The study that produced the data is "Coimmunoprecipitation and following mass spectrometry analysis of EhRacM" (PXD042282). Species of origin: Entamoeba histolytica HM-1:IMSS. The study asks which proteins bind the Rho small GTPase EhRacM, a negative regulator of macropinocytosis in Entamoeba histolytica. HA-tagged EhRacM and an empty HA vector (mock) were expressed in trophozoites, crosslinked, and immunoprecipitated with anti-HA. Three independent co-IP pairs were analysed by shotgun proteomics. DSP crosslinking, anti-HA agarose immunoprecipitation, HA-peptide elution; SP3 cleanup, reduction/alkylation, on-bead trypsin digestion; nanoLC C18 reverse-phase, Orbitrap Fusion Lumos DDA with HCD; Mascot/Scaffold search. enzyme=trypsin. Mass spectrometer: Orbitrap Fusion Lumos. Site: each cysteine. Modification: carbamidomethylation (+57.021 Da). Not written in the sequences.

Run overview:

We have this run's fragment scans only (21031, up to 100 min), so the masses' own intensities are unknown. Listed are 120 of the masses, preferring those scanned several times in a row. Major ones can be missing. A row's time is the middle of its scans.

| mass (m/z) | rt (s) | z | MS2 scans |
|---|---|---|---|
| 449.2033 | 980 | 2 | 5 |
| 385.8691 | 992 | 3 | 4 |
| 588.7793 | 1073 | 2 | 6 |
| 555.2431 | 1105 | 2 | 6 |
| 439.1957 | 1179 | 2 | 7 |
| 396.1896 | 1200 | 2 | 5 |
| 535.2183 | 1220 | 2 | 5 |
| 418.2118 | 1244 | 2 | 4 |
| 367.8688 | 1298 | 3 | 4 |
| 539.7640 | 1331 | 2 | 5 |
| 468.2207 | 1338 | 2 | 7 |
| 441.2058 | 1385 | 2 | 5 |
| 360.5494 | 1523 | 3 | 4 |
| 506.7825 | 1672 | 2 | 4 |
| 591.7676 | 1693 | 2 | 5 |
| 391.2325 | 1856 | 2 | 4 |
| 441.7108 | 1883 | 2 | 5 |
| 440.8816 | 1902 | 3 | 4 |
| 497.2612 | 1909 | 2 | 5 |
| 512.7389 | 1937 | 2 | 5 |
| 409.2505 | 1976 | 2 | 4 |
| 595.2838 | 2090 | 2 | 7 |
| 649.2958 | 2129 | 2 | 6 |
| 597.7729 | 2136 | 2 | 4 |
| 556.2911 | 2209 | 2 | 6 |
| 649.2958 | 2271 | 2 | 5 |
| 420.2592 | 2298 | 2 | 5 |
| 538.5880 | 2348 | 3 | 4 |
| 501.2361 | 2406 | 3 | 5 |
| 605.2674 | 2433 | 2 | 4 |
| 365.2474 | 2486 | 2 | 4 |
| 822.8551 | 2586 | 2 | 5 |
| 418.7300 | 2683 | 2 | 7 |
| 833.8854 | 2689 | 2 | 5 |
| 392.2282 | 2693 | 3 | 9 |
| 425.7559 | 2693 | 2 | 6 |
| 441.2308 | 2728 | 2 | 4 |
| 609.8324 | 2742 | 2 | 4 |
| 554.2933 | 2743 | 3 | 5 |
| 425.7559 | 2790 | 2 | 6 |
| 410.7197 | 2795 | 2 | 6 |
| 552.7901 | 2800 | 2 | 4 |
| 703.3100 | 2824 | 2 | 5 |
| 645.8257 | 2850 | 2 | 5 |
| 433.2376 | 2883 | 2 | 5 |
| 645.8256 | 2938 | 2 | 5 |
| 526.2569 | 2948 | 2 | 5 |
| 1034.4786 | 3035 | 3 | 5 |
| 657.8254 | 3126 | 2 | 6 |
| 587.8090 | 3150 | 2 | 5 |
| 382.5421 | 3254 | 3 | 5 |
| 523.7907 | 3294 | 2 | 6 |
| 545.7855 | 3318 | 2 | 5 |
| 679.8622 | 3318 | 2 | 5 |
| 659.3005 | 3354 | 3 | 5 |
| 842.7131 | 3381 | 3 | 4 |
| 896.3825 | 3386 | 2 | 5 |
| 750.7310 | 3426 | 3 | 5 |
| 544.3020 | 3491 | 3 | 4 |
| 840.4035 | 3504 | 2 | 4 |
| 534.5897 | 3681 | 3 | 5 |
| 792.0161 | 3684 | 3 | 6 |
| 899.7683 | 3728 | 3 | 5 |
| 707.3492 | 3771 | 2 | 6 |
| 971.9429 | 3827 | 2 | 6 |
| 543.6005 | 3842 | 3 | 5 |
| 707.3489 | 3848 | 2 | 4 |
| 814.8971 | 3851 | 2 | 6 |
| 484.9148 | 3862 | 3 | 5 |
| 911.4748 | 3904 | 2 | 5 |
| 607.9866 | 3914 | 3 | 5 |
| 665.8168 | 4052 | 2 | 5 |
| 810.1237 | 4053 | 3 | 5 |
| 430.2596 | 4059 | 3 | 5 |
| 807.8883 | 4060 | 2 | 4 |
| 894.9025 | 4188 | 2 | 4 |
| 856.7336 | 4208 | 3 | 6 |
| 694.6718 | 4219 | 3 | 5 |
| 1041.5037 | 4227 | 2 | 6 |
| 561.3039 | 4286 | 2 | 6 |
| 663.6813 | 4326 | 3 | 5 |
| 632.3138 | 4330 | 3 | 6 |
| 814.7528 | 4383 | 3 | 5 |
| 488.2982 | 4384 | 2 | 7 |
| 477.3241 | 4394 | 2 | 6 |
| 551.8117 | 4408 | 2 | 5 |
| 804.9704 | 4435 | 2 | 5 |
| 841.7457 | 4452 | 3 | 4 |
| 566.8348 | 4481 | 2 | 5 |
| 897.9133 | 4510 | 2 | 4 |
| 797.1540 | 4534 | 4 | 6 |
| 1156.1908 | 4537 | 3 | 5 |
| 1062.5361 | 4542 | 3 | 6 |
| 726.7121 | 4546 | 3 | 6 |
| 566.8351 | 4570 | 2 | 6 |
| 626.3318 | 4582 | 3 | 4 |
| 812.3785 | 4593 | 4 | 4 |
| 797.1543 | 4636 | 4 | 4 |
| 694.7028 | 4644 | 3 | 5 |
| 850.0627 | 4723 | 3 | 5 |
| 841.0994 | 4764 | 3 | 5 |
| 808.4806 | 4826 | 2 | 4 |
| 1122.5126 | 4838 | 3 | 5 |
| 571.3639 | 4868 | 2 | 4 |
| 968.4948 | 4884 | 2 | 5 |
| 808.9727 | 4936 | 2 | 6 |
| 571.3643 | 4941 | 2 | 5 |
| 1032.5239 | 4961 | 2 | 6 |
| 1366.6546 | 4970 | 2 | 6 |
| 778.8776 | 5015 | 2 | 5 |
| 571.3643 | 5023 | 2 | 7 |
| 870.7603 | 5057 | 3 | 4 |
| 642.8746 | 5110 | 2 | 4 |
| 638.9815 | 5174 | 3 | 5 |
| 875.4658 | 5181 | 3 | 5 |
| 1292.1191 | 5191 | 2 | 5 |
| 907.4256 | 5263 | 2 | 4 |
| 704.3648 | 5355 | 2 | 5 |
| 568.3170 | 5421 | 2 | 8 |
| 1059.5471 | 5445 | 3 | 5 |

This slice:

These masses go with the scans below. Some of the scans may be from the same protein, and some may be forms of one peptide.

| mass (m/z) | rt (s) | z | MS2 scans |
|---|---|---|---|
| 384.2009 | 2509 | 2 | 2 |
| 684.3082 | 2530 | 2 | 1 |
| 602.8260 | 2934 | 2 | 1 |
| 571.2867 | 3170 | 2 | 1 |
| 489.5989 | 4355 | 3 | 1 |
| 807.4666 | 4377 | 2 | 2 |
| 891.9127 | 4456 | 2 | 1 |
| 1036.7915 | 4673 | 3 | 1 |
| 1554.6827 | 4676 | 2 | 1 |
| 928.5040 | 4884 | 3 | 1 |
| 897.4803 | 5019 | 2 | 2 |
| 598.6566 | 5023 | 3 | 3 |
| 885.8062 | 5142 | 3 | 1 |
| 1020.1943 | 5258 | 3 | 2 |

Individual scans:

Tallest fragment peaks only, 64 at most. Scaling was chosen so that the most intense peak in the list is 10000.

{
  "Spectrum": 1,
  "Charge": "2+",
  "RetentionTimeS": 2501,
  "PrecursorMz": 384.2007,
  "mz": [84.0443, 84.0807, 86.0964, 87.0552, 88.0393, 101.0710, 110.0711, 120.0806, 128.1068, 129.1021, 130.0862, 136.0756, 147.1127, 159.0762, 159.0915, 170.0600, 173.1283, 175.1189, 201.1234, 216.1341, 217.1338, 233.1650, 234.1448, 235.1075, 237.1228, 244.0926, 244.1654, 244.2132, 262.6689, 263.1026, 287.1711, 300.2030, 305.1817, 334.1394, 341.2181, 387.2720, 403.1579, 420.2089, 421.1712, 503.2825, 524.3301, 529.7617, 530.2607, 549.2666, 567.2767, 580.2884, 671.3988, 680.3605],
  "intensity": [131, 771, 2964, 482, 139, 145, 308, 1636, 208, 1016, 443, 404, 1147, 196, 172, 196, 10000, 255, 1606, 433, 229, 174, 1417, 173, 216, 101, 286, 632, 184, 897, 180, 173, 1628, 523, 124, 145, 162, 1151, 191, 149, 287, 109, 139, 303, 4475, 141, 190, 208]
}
Peptide call: SLFDASK - 99%
Source protein: Phosphoglycerate kinase (EHI_188180, C4M192)
Ions assigned:
  173.1283 a2
  567.2767 y5
  86.0964 immonium L/I
  120.0806 immonium F
  305.1817 y3
  201.1234 b2
  234.1448 y2
  420.2089 y4
  147.1127 y1
  129.1021 y1-H2O
  263.1026 int FD
  84.0807 immonium K-NH3
  334.1394 int FDA
  130.0862 y1-NH3
  216.1341 y2-H2O
  549.2666 y5-H2O
  680.3605 y6
  159.0762 int AS
  421.1712 int FDAS
  287.1711 y3-H2O
  235.1075 int FD-CO
  88.0393 immonium D

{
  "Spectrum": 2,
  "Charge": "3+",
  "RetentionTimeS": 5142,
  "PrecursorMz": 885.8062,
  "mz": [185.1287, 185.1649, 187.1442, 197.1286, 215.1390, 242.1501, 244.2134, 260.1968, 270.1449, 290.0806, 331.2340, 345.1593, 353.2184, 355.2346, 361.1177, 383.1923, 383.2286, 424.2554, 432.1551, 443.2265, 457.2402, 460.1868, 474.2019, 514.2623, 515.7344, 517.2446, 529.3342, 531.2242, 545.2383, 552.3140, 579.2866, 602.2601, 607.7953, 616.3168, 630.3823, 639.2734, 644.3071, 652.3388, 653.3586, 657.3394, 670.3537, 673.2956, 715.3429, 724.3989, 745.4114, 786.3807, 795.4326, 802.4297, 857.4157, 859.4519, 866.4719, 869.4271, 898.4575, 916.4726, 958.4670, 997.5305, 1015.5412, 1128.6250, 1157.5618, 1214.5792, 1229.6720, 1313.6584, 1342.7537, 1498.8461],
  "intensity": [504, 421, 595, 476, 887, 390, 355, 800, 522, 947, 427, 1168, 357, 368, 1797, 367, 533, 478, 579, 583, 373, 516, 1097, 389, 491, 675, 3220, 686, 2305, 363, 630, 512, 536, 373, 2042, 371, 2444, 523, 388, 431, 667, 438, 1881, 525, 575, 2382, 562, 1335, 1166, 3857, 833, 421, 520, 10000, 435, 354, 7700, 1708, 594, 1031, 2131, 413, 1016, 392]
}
Peptide call: ALCEAVAAATQAGVLTIVGGGDTPTALK - 99%
Source protein: Phosphoglycerate kinase (EHI_188180, C4M192)
Ions assigned:
  916.4726 y10
  1015.5412 y11
  859.4519 y9
  529.3342 y5
  644.3071 b6
  786.3807 b8
  545.2383 b5
  1229.6720 y13
  630.3823 y6
  715.3429 b7
  361.1177 int CEA
  1128.6250 y12
  802.4297 y8
  345.1593 b3
  857.4157 b9
  474.2019 b4
  1214.5792 b13
  1342.7537 y14
  290.0806 int CE
  215.1390 int LT
  260.1968 y2
  517.2446 a5
  187.1442 int LT-CO
  1157.5618 b12
  745.4114 y7
  383.2286 int PTAL
  270.1449 int PTA
  898.4575 y10-H2O
  460.1868 int CEAV
  185.1287 b2
  197.1286 int LT-H2O
  958.4670 b10
  331.2340 y3
  1313.6584 b14
  1498.8461 y16
  242.1501 int AVA
  997.5305 y11-H2O

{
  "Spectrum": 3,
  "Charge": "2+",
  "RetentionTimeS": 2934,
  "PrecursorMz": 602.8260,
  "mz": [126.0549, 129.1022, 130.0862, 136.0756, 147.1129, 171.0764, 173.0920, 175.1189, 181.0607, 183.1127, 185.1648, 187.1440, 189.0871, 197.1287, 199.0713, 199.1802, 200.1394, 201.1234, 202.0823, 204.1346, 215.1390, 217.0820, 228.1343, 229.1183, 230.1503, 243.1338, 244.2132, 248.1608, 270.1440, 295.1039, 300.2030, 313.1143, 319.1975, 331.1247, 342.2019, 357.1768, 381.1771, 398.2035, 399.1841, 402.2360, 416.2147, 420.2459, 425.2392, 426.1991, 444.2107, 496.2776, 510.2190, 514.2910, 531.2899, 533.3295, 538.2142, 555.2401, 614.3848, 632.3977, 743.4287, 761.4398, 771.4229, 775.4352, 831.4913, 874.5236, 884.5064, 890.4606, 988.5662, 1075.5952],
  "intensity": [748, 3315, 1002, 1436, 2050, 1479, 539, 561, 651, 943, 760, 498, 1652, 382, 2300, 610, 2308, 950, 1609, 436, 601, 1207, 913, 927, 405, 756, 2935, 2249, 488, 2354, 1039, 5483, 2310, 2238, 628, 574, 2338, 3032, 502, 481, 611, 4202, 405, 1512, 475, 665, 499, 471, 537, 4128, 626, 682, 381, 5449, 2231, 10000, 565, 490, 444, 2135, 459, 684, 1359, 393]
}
Peptide call: ESNIEVLTATK - 99%
Source protein: ABM domain-containing protein (EHI_085050, C4M1L5)
Ions assigned:
  761.4398 y7
  313.1143 b3-H2O
  632.3977 y6
  420.2459 y4
  533.3295 y5
  129.1022 y1-H2O
  319.1975 y3
  200.1394 int NI-CO
  199.0713 b2-H2O
  248.1608 y2
  331.1247 b3
  743.4287 y7-H2O
  874.5236 y8
  147.1129 y1
  189.0871 a2
  202.0823 int SN
  426.1991 b4-H2O
  988.5662 y9
  217.0820 b2
  130.0862 y1-NH3
  201.1234 int EV-CO
  229.1183 int EV
  228.1343 int NI
  243.1338 int IE
  555.2401 b5-H2O
  342.2019 int IEV
  416.2147 a4
  215.1390 int LT
  357.1768 int NIE
  173.0920 int TA
  187.1440 int LT-CO
  402.2360 y4-H2O
  444.2107 b4
  230.1503 y2-H2O
  1075.5952 y10
  197.1287 int LT-H2O
  614.3848 y6-H2O

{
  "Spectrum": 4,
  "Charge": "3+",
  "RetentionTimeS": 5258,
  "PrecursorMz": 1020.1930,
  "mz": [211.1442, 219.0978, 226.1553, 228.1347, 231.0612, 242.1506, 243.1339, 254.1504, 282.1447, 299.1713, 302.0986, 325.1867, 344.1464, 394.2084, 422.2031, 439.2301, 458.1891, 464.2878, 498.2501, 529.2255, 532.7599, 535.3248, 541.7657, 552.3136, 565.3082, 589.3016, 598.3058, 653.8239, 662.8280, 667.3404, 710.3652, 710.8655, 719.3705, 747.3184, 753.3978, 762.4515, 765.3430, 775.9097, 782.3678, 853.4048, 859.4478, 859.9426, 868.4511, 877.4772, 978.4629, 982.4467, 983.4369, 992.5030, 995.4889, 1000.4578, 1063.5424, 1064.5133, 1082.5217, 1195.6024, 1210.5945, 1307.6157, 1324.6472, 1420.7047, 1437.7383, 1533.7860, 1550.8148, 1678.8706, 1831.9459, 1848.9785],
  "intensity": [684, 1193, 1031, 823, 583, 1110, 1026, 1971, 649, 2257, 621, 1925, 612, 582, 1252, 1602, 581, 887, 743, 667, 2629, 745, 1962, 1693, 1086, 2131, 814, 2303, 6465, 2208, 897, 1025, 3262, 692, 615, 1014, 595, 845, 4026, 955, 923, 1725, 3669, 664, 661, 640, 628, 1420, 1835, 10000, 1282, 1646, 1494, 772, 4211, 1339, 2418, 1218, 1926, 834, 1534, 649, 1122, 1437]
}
Peptide call: QVSHISTGGGASLELLQGLPLPGVANLDDAE - 99%
Source protein: Phosphoglycerate kinase (EHI_188180, C4M192)
Ions assigned:
  1000.4578 y10
  662.8280 b14++
  1210.5945 y12
  868.4511 b18++
  719.3705 b15++
  532.7599 b12-H2O++
  1324.6472 b14
  653.8239 b14-H2O++
  299.1713 int LQG
  589.3016 b13-H2O++
  254.1504 int PGV
  541.7657 b12++
  1437.7383 b15
  325.1867 int PGVA
  995.4889 b11
  859.9426 b18-NH3++
  552.3136 int PGVANL
  1064.5133 b12-H2O
  439.2301 int HIST
  1550.8148 b16
  1082.5217 b12
  1848.9785 b19
  1307.6157 b14-NH3
  1420.7047 b15-NH3
  219.0978 y2
  1831.9459 b19-NH3
  242.1506 int LQ
  565.3082 b5
  243.1339 int LE
  710.8655 b15-H2O++ 13C
  859.4478 b18-H2O++
  710.3652 b15-H2O++
  464.2878 int PLPGV
  775.9097 b16++
  1533.7860 b16-NH3
  228.1347 b2
  598.3058 b13++
  1195.6024 b13
  535.3248 int PLPGVA
  498.2501 b11++
  747.3184 y7
  211.1442 int LP
  978.4629 b11-NH3
  1678.8706 b17
  982.4467 y10-H2O
  983.4369 y10-NH3
  302.0986 int DDA
  344.1464 int LDD
  231.0612 int DD
  458.1891 int NLDD

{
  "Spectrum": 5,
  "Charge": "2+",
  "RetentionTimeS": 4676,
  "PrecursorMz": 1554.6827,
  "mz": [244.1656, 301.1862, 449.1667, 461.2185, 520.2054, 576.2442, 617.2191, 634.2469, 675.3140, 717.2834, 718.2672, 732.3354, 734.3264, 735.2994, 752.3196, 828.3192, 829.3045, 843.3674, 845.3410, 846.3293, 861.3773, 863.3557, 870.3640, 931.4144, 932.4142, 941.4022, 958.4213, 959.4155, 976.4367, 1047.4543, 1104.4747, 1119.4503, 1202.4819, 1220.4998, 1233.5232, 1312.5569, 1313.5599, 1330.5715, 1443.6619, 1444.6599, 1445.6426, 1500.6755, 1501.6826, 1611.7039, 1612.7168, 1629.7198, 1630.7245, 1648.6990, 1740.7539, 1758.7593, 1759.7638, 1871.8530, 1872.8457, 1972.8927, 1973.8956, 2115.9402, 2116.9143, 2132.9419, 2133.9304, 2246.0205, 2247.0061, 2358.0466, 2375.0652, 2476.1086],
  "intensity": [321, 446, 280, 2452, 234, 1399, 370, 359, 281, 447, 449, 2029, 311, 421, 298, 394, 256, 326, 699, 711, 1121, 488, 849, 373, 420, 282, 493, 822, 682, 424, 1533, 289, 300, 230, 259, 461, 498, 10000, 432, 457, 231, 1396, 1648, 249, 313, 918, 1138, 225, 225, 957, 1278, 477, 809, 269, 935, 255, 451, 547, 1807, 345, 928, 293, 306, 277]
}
Peptide call: FGEDANTQICTLEEGIPEGWEGVDCGPK - 99%
Source protein: Phosphoglycerate kinase (EHI_188180, C4M192)
Ions assigned:
  1330.5715 y12
  461.2185 y4
  732.3354 y7
  1501.6826 y14 13C
  1104.4747 y10
  576.2442 y5
  1500.6755 y14
  1759.7638 y16 13C
  1630.7245 y15 13C
  861.3773 y8
  1758.7593 y16
  1629.7198 y15
  959.4155 b9-NH3
  1872.8457 y17 13C
  846.3293 b8-NH3
  845.3410 b8-H2O
  976.4367 b9
  2132.9419 y19
  1313.5599 y12-NH3
  958.4213 b9-H2O
  863.3557 b8
  1871.8530 y17
  1312.5569 y12-H2O
  1444.6599 y13 13C
  718.2672 b7-NH3
  717.2834 b7-H2O
  301.1862 y3
  1443.6619 y13
  1047.4543 y9
  735.2994 b7
  617.2191 b6-NH3
  634.2469 b6
  2246.0205 y20
  843.3674 y8-H2O
  244.1656 y2
  1612.7168 y15-H2O 13C
  1119.4503 b10-NH3
  675.3140 y6
  449.1667 b4
  1972.8927 y18
  1233.5232 y11
  1611.7039 y15-H2O
  520.2054 b5
  1220.4998 b11-NH3
  1648.6990 b15-NH3
  1740.7539 y16-H2O

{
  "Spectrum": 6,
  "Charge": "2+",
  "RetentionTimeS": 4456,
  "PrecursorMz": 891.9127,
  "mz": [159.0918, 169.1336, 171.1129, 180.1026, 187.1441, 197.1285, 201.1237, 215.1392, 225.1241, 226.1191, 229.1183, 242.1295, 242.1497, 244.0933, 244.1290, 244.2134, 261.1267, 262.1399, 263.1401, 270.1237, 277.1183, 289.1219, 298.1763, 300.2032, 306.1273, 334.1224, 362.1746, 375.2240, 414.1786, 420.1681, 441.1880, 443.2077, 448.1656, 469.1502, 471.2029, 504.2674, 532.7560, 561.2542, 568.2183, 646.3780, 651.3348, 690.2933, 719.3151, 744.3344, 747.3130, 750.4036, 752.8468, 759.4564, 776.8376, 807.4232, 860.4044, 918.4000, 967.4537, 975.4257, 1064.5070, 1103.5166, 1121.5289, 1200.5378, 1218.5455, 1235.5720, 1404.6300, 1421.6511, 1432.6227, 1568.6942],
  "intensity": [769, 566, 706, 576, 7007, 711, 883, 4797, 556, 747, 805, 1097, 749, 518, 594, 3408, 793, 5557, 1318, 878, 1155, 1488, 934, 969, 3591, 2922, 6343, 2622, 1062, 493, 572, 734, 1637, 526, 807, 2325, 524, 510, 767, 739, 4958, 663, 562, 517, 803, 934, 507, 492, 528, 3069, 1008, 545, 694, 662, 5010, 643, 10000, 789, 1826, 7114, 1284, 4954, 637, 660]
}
Peptide call: TIM[+15.9949]WNGPCGVFEIDK - 99%
Source protein: Phosphoglycerate kinase (EHI_188180, C4M192)
Ions assigned:
  1121.5289 y10
  1235.5720 y11
  187.1441 a2
  362.1746 b3
  262.1399 y2
  1064.5070 y9
  651.3348 y5
  1421.6511 y12
  215.1392 b2
  306.1273 int M[+15.9949]W-CO
  807.4232 y7
  334.1224 int M[+15.9949]W
  375.2240 y3
  504.2674 y4
  1218.5455 y11-NH3
  448.1656 int M[+15.9949]WN
  1404.6300 y12-NH3
  277.1183 int FE
  414.1786 int PCGV
  298.1763 b3-CH4SO
  750.4036 y6
  201.1237 int ID-CO
  229.1183 int ID
  261.1267 int IM[+15.9949]
  159.0918 immonium W
  197.1285 b2-H2O
  967.4537 y8
  690.2933 int PCGVFE
  1568.6942 y13
  1103.5166 y10-H2O
  244.1290 y2-H2O
  719.3151 b6
  532.7560 y9++

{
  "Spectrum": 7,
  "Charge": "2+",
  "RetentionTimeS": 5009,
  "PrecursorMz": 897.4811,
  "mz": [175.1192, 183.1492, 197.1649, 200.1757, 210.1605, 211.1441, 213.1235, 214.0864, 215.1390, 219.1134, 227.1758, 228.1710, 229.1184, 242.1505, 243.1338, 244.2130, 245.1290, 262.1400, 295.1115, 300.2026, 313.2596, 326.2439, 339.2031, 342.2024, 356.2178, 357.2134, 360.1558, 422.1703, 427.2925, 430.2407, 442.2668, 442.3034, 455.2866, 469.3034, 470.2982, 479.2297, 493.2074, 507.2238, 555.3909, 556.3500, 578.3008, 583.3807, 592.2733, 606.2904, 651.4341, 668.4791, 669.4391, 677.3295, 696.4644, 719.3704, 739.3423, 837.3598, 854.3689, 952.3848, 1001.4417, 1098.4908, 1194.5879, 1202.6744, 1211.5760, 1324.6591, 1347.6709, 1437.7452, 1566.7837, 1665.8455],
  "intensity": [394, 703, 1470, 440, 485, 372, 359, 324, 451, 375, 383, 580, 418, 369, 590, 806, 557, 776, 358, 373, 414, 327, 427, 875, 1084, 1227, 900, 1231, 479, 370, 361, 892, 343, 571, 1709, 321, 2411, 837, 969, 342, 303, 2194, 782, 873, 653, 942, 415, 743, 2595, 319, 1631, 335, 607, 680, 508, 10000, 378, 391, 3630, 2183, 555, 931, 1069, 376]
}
Peptide call: KVEILLPFDFVACDK - 99%
Source protein: Phosphoglycerate kinase (EHI_188180, C4M192)
Ions assigned:
  1098.4908 y9
  1211.5760 y10
  696.4644 b6
  493.2074 y4
  583.3807 b5
  1324.6591 y11
  470.2982 b4
  739.3423 y6
  422.1703 y3
  357.2134 b3
  356.2178 int EIL
  1566.7837 y13
  1437.7452 y12
  360.1558 int PFD
  442.3034 a4
  342.2024 int VEI
  606.2904 y10++
  507.2238 int PFDF
  592.2733 y5
  262.1400 y2
  677.3295 int PFDFVA
  854.3689 y7
  243.1338 int EI
  228.1710 b2
  469.3034 int EILL
  245.1290 int PF
  1001.4417 y8
  210.1605 b2-H2O
  215.1390 int EI-CO
  200.1757 a2
  339.2031 b3-H2O
  229.1184 int VE
  1202.6744 b10
  227.1758 int IL
  1665.8455 y14
  211.1441 b2-NH3
  455.2866 int VEIL
  719.3704 y12++

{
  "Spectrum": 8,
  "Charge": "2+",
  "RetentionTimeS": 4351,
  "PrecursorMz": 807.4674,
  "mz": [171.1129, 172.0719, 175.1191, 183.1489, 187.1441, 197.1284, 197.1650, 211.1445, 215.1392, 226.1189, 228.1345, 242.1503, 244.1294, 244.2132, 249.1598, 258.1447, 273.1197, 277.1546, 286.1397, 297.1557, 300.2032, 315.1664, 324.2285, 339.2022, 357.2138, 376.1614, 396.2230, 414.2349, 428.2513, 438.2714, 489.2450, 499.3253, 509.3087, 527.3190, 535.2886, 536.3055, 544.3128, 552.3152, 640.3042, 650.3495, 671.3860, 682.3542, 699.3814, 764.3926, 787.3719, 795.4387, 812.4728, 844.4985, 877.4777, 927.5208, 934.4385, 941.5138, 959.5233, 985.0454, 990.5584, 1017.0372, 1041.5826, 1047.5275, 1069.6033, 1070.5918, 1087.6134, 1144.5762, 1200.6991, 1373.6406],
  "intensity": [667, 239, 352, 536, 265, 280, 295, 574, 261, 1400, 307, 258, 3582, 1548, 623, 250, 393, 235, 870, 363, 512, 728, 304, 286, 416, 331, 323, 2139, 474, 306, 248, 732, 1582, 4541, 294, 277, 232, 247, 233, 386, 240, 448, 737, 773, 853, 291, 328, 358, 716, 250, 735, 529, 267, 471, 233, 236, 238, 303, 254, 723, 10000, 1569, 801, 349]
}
Peptide call: VADKIPIINNFLEK - 99%
Source protein: Phosphoglycerate kinase (EHI_188180, C4M192)
Ions assigned:
  1087.6134 y9
  527.3190 b5
  244.1294 int DK
  414.2349 b4
  509.3087 b5-H2O
  286.1397 b3
  1200.6991 y10
  764.3926 y6
  699.3814 int PIINNF
  499.3253 a5
  315.1664 int ADK
  1070.5918 y9-NH3
  877.4777 y7
  171.1129 b2
  211.1445 int IP
  183.1489 int IP-CO
  428.2513 int ADKI
  357.2138 int DKI
  650.3495 y5
  376.1614 int NNF
  396.2230 b4-H2O
  228.1345 int IN
  438.2714 int PIIN
  324.2285 int IPI
  536.3055 y4
  1069.6033 y9-H2O
  258.1447 a3
  489.2450 int INNF
  552.3152 int PIINN
  990.5584 y8
  544.3128 y9++

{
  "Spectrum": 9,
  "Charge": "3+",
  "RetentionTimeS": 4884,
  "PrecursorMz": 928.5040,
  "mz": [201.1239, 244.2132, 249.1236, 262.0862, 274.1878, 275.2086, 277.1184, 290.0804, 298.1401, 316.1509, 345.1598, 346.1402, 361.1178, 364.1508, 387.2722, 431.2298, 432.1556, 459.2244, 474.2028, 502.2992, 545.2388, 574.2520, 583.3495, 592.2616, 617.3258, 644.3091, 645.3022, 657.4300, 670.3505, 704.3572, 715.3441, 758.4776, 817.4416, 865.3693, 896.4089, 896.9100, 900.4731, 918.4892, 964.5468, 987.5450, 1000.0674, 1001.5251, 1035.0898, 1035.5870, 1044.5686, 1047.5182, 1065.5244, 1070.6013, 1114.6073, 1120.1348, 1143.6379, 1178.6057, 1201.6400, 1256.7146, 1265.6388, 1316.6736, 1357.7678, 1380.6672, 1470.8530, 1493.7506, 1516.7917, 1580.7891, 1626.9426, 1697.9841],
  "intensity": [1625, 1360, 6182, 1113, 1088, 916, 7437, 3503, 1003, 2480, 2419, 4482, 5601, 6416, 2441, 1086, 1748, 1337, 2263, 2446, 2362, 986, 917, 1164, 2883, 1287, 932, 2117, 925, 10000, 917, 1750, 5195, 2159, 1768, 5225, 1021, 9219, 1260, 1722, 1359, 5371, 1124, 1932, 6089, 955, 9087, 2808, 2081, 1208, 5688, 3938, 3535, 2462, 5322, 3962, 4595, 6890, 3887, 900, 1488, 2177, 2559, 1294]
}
Relative to scan 2, this peptide measures about 128.09 Da heavier. Recurring here: scan 2's b3, b4, b5, b6 and b7. Moved by the same mass: that scan's y5 to 657.4300 (y6 here), y6 to 758.4776 (y7 here), y9 to 987.5450 (y10 here), y10 to 1044.5686 (y11 here), y11 to 1143.6379 (y12 here).
Peptide call: ALCEAVAAATQAGVLTIVGGGDTPTALKK - 99%
Source protein: Phosphoglycerate kinase (EHI_188180, C4M192)
Ions assigned:
  1044.5686 y11
  1143.6379 y12
  361.1178 int CEA
  1357.7678 y14
  1470.8530 y15
  1070.6013 y23++
  1626.9426 y17
  1256.7146 y13
  345.1598 b3
  545.2388 b5
  474.2028 b4
  657.4300 y6
  1035.5870 y22++ 13C
  758.4776 y7
  987.5450 y10
  1697.9841 y18
  644.3091 b6
  1120.1348 y24++
  1035.0898 y22++
  715.3441 b7
  275.2086 y2
Probably co-isolated: FESLDSLM[+15.9949]TLSDDLVR (2+, m/z 928.95): y2 274.1878, b2 277.1184, b3 364.1508, y3 387.2722, y4 502.2992, b5 592.2616, y5 617.3258, y6 704.3572, y7 817.4416, y8 918.4892, y9 1065.5244, y10 1178.6057, y11 1265.6388, y12 1380.6672, y13 1493.7506, y14 1580.7891

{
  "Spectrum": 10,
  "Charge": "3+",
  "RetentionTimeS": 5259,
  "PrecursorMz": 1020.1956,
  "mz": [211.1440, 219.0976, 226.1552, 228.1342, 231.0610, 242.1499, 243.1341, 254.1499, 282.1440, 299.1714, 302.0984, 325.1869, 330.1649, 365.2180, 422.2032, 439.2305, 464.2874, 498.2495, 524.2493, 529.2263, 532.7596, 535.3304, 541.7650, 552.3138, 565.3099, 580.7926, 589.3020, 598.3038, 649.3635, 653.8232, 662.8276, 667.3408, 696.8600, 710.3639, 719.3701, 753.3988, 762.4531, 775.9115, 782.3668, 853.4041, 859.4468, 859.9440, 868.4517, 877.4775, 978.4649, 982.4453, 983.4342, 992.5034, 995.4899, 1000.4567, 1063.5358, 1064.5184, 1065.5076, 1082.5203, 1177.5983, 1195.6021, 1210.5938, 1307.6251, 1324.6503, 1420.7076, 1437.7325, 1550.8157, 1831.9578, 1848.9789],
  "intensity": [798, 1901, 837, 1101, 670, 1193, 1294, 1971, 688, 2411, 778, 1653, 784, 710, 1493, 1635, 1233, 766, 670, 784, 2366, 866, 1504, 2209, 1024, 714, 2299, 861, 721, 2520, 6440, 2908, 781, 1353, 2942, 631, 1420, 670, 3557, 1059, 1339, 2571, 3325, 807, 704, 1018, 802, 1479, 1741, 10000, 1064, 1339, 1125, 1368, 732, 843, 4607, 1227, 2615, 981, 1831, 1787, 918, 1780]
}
The same precursor as scan 4 and at about the same time. The peaks in common include that scan's b15++, b16, b16++, b18++, b19, y2, y10 and y12.
Peptide call: QVSHISTGGGASLELLQGLPLPGVANLDDAE - 90%
Source protein: Phosphoglycerate kinase (EHI_188180, C4M192)
Ions assigned:
  1000.4567 y10
  662.8276 b14++
  1210.5938 y12
  868.4517 b18++
  719.3701 b15++
  1324.6503 b14
  859.9440 b18-NH3++
  653.8232 b14-H2O++
  299.1714 int LQG
  532.7596 b12-H2O++
  589.3020 b13-H2O++
  552.3138 int PGVANL
  254.1499 int PGV
  219.0976 y2
  1437.7325 b15
  1550.8157 b16
  1848.9789 b19
  995.4899 b11
  325.1869 int PGVA
  439.2305 int HIST
  541.7650 b12++
  1082.5203 b12
  710.3639 b15-H2O++
  859.4468 b18-H2O++
  1064.5184 b12-H2O
  243.1341 int LE
  464.2874 int PLPGV
  1307.6251 b14-NH3
  242.1499 int LQ
  228.1342 b2
  565.3099 b5
  982.4453 y10-H2O
  1420.7076 b15-NH3
  1831.9578 b19-NH3
  598.3038 b13++
  1195.6021 b13
  983.4342 y10-NH3
  211.1440 int LP
  330.1649 int SLE
  302.0984 int DDA
  498.2495 b11++
  1177.5983 b13-H2O
  365.2180 int PLPG
  978.4649 b11-NH3
  231.0610 int DD
  775.9115 b16++

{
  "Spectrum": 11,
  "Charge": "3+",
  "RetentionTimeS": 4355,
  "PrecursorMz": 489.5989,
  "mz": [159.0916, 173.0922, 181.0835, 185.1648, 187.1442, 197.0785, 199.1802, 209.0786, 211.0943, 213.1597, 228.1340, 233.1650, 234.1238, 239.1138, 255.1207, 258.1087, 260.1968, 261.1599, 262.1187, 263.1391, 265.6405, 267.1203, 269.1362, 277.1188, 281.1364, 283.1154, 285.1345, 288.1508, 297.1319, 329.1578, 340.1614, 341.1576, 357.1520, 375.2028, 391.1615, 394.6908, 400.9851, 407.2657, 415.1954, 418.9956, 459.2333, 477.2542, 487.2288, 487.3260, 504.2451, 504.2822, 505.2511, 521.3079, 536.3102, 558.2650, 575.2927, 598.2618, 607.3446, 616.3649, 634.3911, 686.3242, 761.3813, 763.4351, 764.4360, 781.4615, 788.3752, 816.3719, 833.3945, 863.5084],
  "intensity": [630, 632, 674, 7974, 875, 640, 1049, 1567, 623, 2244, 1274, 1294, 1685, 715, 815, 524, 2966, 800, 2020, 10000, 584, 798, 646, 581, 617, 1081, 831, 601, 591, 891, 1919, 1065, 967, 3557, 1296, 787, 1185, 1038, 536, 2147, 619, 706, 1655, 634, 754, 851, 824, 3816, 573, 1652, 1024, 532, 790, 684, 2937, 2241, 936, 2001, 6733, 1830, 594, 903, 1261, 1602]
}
Peptide call: TTHFAQFINFIK - 99%
Source protein: ABM domain-containing protein (EHI_085050, C4M1L5)
Ions assigned:
  764.4360 y6-NH3
  521.3079 y4
  375.2028 int FIN
  260.1968 y2
  634.3911 y5
  686.3242 b6
  340.1614 b3
  781.4615 y6
  487.2288 b4
  558.2650 b5
  833.3945 b7
  407.2657 y3
  816.3719 b7-NH3
  504.2822 y4-NH3
  261.1599 y4++
  459.2333 a4

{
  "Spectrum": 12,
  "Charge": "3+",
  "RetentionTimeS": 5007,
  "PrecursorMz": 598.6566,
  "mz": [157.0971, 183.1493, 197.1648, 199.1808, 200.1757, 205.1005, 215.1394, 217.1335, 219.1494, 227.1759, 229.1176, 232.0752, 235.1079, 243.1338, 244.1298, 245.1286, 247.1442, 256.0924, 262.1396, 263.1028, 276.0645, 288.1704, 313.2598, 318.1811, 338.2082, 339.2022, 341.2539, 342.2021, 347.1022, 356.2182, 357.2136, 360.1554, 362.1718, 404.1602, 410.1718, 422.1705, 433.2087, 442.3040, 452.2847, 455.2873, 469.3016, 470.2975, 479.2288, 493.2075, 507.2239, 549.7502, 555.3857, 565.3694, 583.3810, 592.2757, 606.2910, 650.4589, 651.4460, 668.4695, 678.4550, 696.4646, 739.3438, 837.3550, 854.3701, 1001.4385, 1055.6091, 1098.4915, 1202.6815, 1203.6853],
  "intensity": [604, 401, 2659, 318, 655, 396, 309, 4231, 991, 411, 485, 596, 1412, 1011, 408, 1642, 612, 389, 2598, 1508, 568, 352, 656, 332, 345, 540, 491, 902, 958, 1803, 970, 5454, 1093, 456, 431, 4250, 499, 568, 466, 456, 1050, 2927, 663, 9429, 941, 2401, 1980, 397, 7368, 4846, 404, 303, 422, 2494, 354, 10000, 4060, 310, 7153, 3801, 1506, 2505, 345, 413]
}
The same neutral mass as scan 7, at another charge and at about the same time. Recurring here: scan 7's y3, y4, y5, y6, y7, y8, y9 and y10++.
Peptide call: KVEILLPFDFVACDK - 99%
Source protein: Phosphoglycerate kinase (EHI_188180, C4M192)
Ions assigned:
  696.4646 b6
  493.2075 y4
  583.3810 b5
  854.3701 y7
  360.1554 int PFD
  592.2757 y5
  422.1705 y3
  217.1335 int PF-CO
  739.3438 y6
  1001.4385 y8
  470.2975 b4
  262.1396 y2
  1098.4915 y9
  668.4695 a6
  549.7502 y9++
  555.3857 a5
  356.2182 int EIL
  245.1286 int PF
  263.1028 int FD
  1055.6091 b9
  235.1079 int FD-CO
  362.1718 int DFV
  469.3016 int EILL
  243.1338 int EI
  219.1494 int FV-CO
  357.2136 b3
  347.1022 int ACD
  507.2239 int PFDF
  342.2021 int VEI
  200.1757 a2
  247.1442 int FV
  232.0752 int AC
  276.0645 int CD
  442.3040 a4
  339.2022 b3-H2O
  433.2087 int DFVA
  229.1176 int VE
  452.2847 b4-H2O
  404.1602 y3-H2O
  455.2873 int VEIL
  410.1718 int FDF
  1203.6853 b10 13C
  227.1759 int IL
  244.1298 y2-H2O
  606.2910 y10++
  565.3694 b5-H2O
  678.4550 b6-H2O
  338.2082 int EIL-H2O
  1202.6815 b10
  318.1811 int FVA
  199.1808 int IL-CO
  215.1394 int EI-CO

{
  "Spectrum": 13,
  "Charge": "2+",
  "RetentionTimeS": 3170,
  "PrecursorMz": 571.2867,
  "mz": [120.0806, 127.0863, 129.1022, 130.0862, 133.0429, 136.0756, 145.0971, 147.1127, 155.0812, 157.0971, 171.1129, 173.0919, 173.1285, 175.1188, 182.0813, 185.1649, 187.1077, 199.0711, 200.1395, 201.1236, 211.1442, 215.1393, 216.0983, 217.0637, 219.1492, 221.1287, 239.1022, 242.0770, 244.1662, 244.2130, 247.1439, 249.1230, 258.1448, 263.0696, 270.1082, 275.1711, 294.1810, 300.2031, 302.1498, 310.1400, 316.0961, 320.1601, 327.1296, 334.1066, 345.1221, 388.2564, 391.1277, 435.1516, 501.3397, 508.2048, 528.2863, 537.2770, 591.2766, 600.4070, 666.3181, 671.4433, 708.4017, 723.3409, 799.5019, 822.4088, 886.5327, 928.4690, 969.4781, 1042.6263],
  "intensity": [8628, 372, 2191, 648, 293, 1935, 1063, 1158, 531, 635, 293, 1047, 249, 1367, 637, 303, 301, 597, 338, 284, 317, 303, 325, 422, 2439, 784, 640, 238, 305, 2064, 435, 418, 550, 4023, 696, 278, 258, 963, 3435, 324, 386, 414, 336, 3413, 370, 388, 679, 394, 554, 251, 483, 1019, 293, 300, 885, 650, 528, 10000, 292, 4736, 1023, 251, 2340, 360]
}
Peptide call: ATFVGENFTR - 99%
Source protein: Ribosome biogenesis protein NSA2 homolog (EHI_099760, C4M6H0)
Ions assigned:
  723.3409 y6
  120.0806 immonium F
  822.4088 y7
  302.1498 b3-H2O
  219.1492 int FV-CO
  969.4781 y8
  175.1188 y1
  145.0971 a2
  173.0919 b2
  537.2770 y4
  666.3181 y5
  221.1287 int TF-CO
  155.0812 b2-H2O
  247.1439 int FV
  249.1230 int TF
  320.1601 b3
Probably co-isolated: VGVSQAVLLQK (2+, m/z 571.35): y1 147.1127, b2 157.0971, y2 275.1711, y3 388.2564, y4 501.3397, y5 600.4070, y6 671.4433, y7 799.5019, y8 886.5327, y10 1042.6263

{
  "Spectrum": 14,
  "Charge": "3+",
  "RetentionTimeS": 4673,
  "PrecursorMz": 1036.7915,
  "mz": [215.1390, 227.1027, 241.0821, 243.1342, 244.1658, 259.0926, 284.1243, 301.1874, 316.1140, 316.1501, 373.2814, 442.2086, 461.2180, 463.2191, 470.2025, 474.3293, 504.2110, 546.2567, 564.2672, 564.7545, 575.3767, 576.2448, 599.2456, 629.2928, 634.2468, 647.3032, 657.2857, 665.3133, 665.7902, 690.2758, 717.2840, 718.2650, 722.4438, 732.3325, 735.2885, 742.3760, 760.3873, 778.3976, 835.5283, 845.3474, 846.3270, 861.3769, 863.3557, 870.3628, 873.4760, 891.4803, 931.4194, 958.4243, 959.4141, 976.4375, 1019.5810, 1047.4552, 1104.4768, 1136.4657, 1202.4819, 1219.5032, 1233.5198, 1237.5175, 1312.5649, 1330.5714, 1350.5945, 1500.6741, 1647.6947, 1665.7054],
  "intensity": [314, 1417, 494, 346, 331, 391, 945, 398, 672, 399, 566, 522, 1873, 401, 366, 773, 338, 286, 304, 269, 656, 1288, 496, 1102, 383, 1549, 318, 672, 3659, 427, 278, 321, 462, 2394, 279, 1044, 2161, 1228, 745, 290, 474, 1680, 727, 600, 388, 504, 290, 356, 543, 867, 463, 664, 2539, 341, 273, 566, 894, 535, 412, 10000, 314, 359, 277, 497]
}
The same neutral mass as scan 5, in a different charge state and at about the same time. Shared peaks include scan 5's y5, y7, y8, y9, y10, y11, y12 and y14.
Peptide call: FGEDANTQICTLEEGIPEGWEGVDCGPK - 99%
Source protein: Phosphoglycerate kinase (EHI_188180, C4M192)
Ions assigned:
  1330.5714 y12
  665.7902 y12++
  1104.4768 y10
  732.3325 y7
  461.2180 y4
  861.3769 y8
  227.1027 int PE
  576.2448 y5
  284.1243 int PEG
  1233.5198 y11
  976.4375 b9
  863.3557 b8
  316.1140 int EDA
  1047.4552 y9
  1219.5032 b11-H2O
  959.4141 b9-NH3
  1237.5175 b11
  1665.7054 b15
  599.2456 int PEGWE
  241.0821 int EE-H2O
  846.3270 b8-NH3
  1312.5649 y12-H2O
  301.1874 y3
  259.0926 int EE
  634.2468 b6
  470.2025 int PEGW
  1500.6741 y14
  958.4243 b9-H2O
  243.1342 int LE
  1136.4657 b10
  504.2110 int CTLE
  244.1658 y2
  718.2650 b7-NH3
  215.1390 int TL
  1350.5945 b12
  845.3474 b8-H2O
  735.2885 b7
  717.2840 b7-H2O
  1647.6947 b15-H2O

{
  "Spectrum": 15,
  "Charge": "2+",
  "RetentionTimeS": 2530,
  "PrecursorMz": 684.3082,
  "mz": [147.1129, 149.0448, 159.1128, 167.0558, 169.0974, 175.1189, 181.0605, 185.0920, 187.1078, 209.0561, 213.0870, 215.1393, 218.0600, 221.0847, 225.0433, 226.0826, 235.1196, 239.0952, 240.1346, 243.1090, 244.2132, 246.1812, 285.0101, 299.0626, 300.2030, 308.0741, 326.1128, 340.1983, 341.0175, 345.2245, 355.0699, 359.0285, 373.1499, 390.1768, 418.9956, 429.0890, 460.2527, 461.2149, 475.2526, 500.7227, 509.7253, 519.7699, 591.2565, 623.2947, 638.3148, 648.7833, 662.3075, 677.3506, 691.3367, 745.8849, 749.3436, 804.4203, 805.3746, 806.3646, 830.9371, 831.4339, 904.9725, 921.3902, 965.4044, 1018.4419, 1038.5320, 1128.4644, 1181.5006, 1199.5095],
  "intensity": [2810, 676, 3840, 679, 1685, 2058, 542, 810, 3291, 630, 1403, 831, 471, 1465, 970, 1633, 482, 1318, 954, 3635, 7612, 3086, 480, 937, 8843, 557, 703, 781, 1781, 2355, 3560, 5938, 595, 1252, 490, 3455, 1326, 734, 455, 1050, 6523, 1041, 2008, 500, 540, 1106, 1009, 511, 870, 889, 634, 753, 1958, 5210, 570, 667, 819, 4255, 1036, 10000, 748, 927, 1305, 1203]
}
Peptide call: SVYPDGSSDDGLR - 99%
Source protein: Transporter, major facilitator family (EHI_153450, C4LSD6)
Ions assigned:
  1018.4419 y10
  509.7253 y10++
  806.3646 y8
  921.3902 y9
  159.1128 a2
  187.1078 b2
  345.2245 y3
  175.1189 y1
  591.2565 y11++
  169.0974 b2-H2O
  460.2527 y4
  1181.5006 y11
  500.7227 y10-H2O++
  662.3075 y6
  749.3436 y7

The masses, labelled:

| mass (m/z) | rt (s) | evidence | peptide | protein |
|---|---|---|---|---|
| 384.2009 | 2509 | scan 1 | SLFDASK | Phosphoglycerate kinase (C4M192) |
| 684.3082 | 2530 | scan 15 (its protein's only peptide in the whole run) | SVYPDGSSDDGLR | Transporter, major facilitator family (C4LSD6) (rests on one peptide) |
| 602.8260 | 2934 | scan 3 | ESNIEVLTATK | ABM domain-containing protein (C4M1L5) |
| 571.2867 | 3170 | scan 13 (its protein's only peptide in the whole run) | ATFVGENFTR | Ribosome biogenesis protein NSA2 homolog (C4M6H0) (rests on one peptide) |
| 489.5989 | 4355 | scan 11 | TTHFAQFINFIK | ABM domain-containing protein (C4M1L5) |
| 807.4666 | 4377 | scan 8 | VADKIPIINNFLEK | Phosphoglycerate kinase (C4M192) |
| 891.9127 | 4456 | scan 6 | TIM[+15.9949]WNGPCGVFEIDK | Phosphoglycerate kinase (C4M192) |
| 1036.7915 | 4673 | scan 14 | FGEDANTQICTLEEGIPEGWEGVDCGPK | Phosphoglycerate kinase (C4M192) |
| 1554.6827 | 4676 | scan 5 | FGEDANTQICTLEEGIPEGWEGVDCGPK | Phosphoglycerate kinase (C4M192) |
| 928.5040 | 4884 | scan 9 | ALCEAVAAATQAGVLTIVGGGDTPTALKK | Phosphoglycerate kinase (C4M192) |
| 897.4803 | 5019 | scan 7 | KVEILLPFDFVACDK | Phosphoglycerate kinase (C4M192) |
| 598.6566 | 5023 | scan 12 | KVEILLPFDFVACDK | Phosphoglycerate kinase (C4M192) |
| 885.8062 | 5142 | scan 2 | ALCEAVAAATQAGVLTIVGGGDTPTALK | Phosphoglycerate kinase (C4M192) |
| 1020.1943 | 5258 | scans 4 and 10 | QVSHISTGGGASLELLQGLPLPGVANLDDAE | Phosphoglycerate kinase (C4M192) |

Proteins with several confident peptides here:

- Scans 1, 2, 4, 5, 6, 7, 8, 9, 10, 12 and 14: 8 peptides of Phosphoglycerate kinase (EHI_188180, C4M192). These scans cover residues 214-227, 253-259, 274-316, 330-344, 351-379 and 385-415 of its 415 residues.
- Scans 3 and 11: 2 peptides of ABM domain-containing protein (EHI_085050, C4M1L5). These scans cover residues 67-78 and 84-94 of its 95 residues.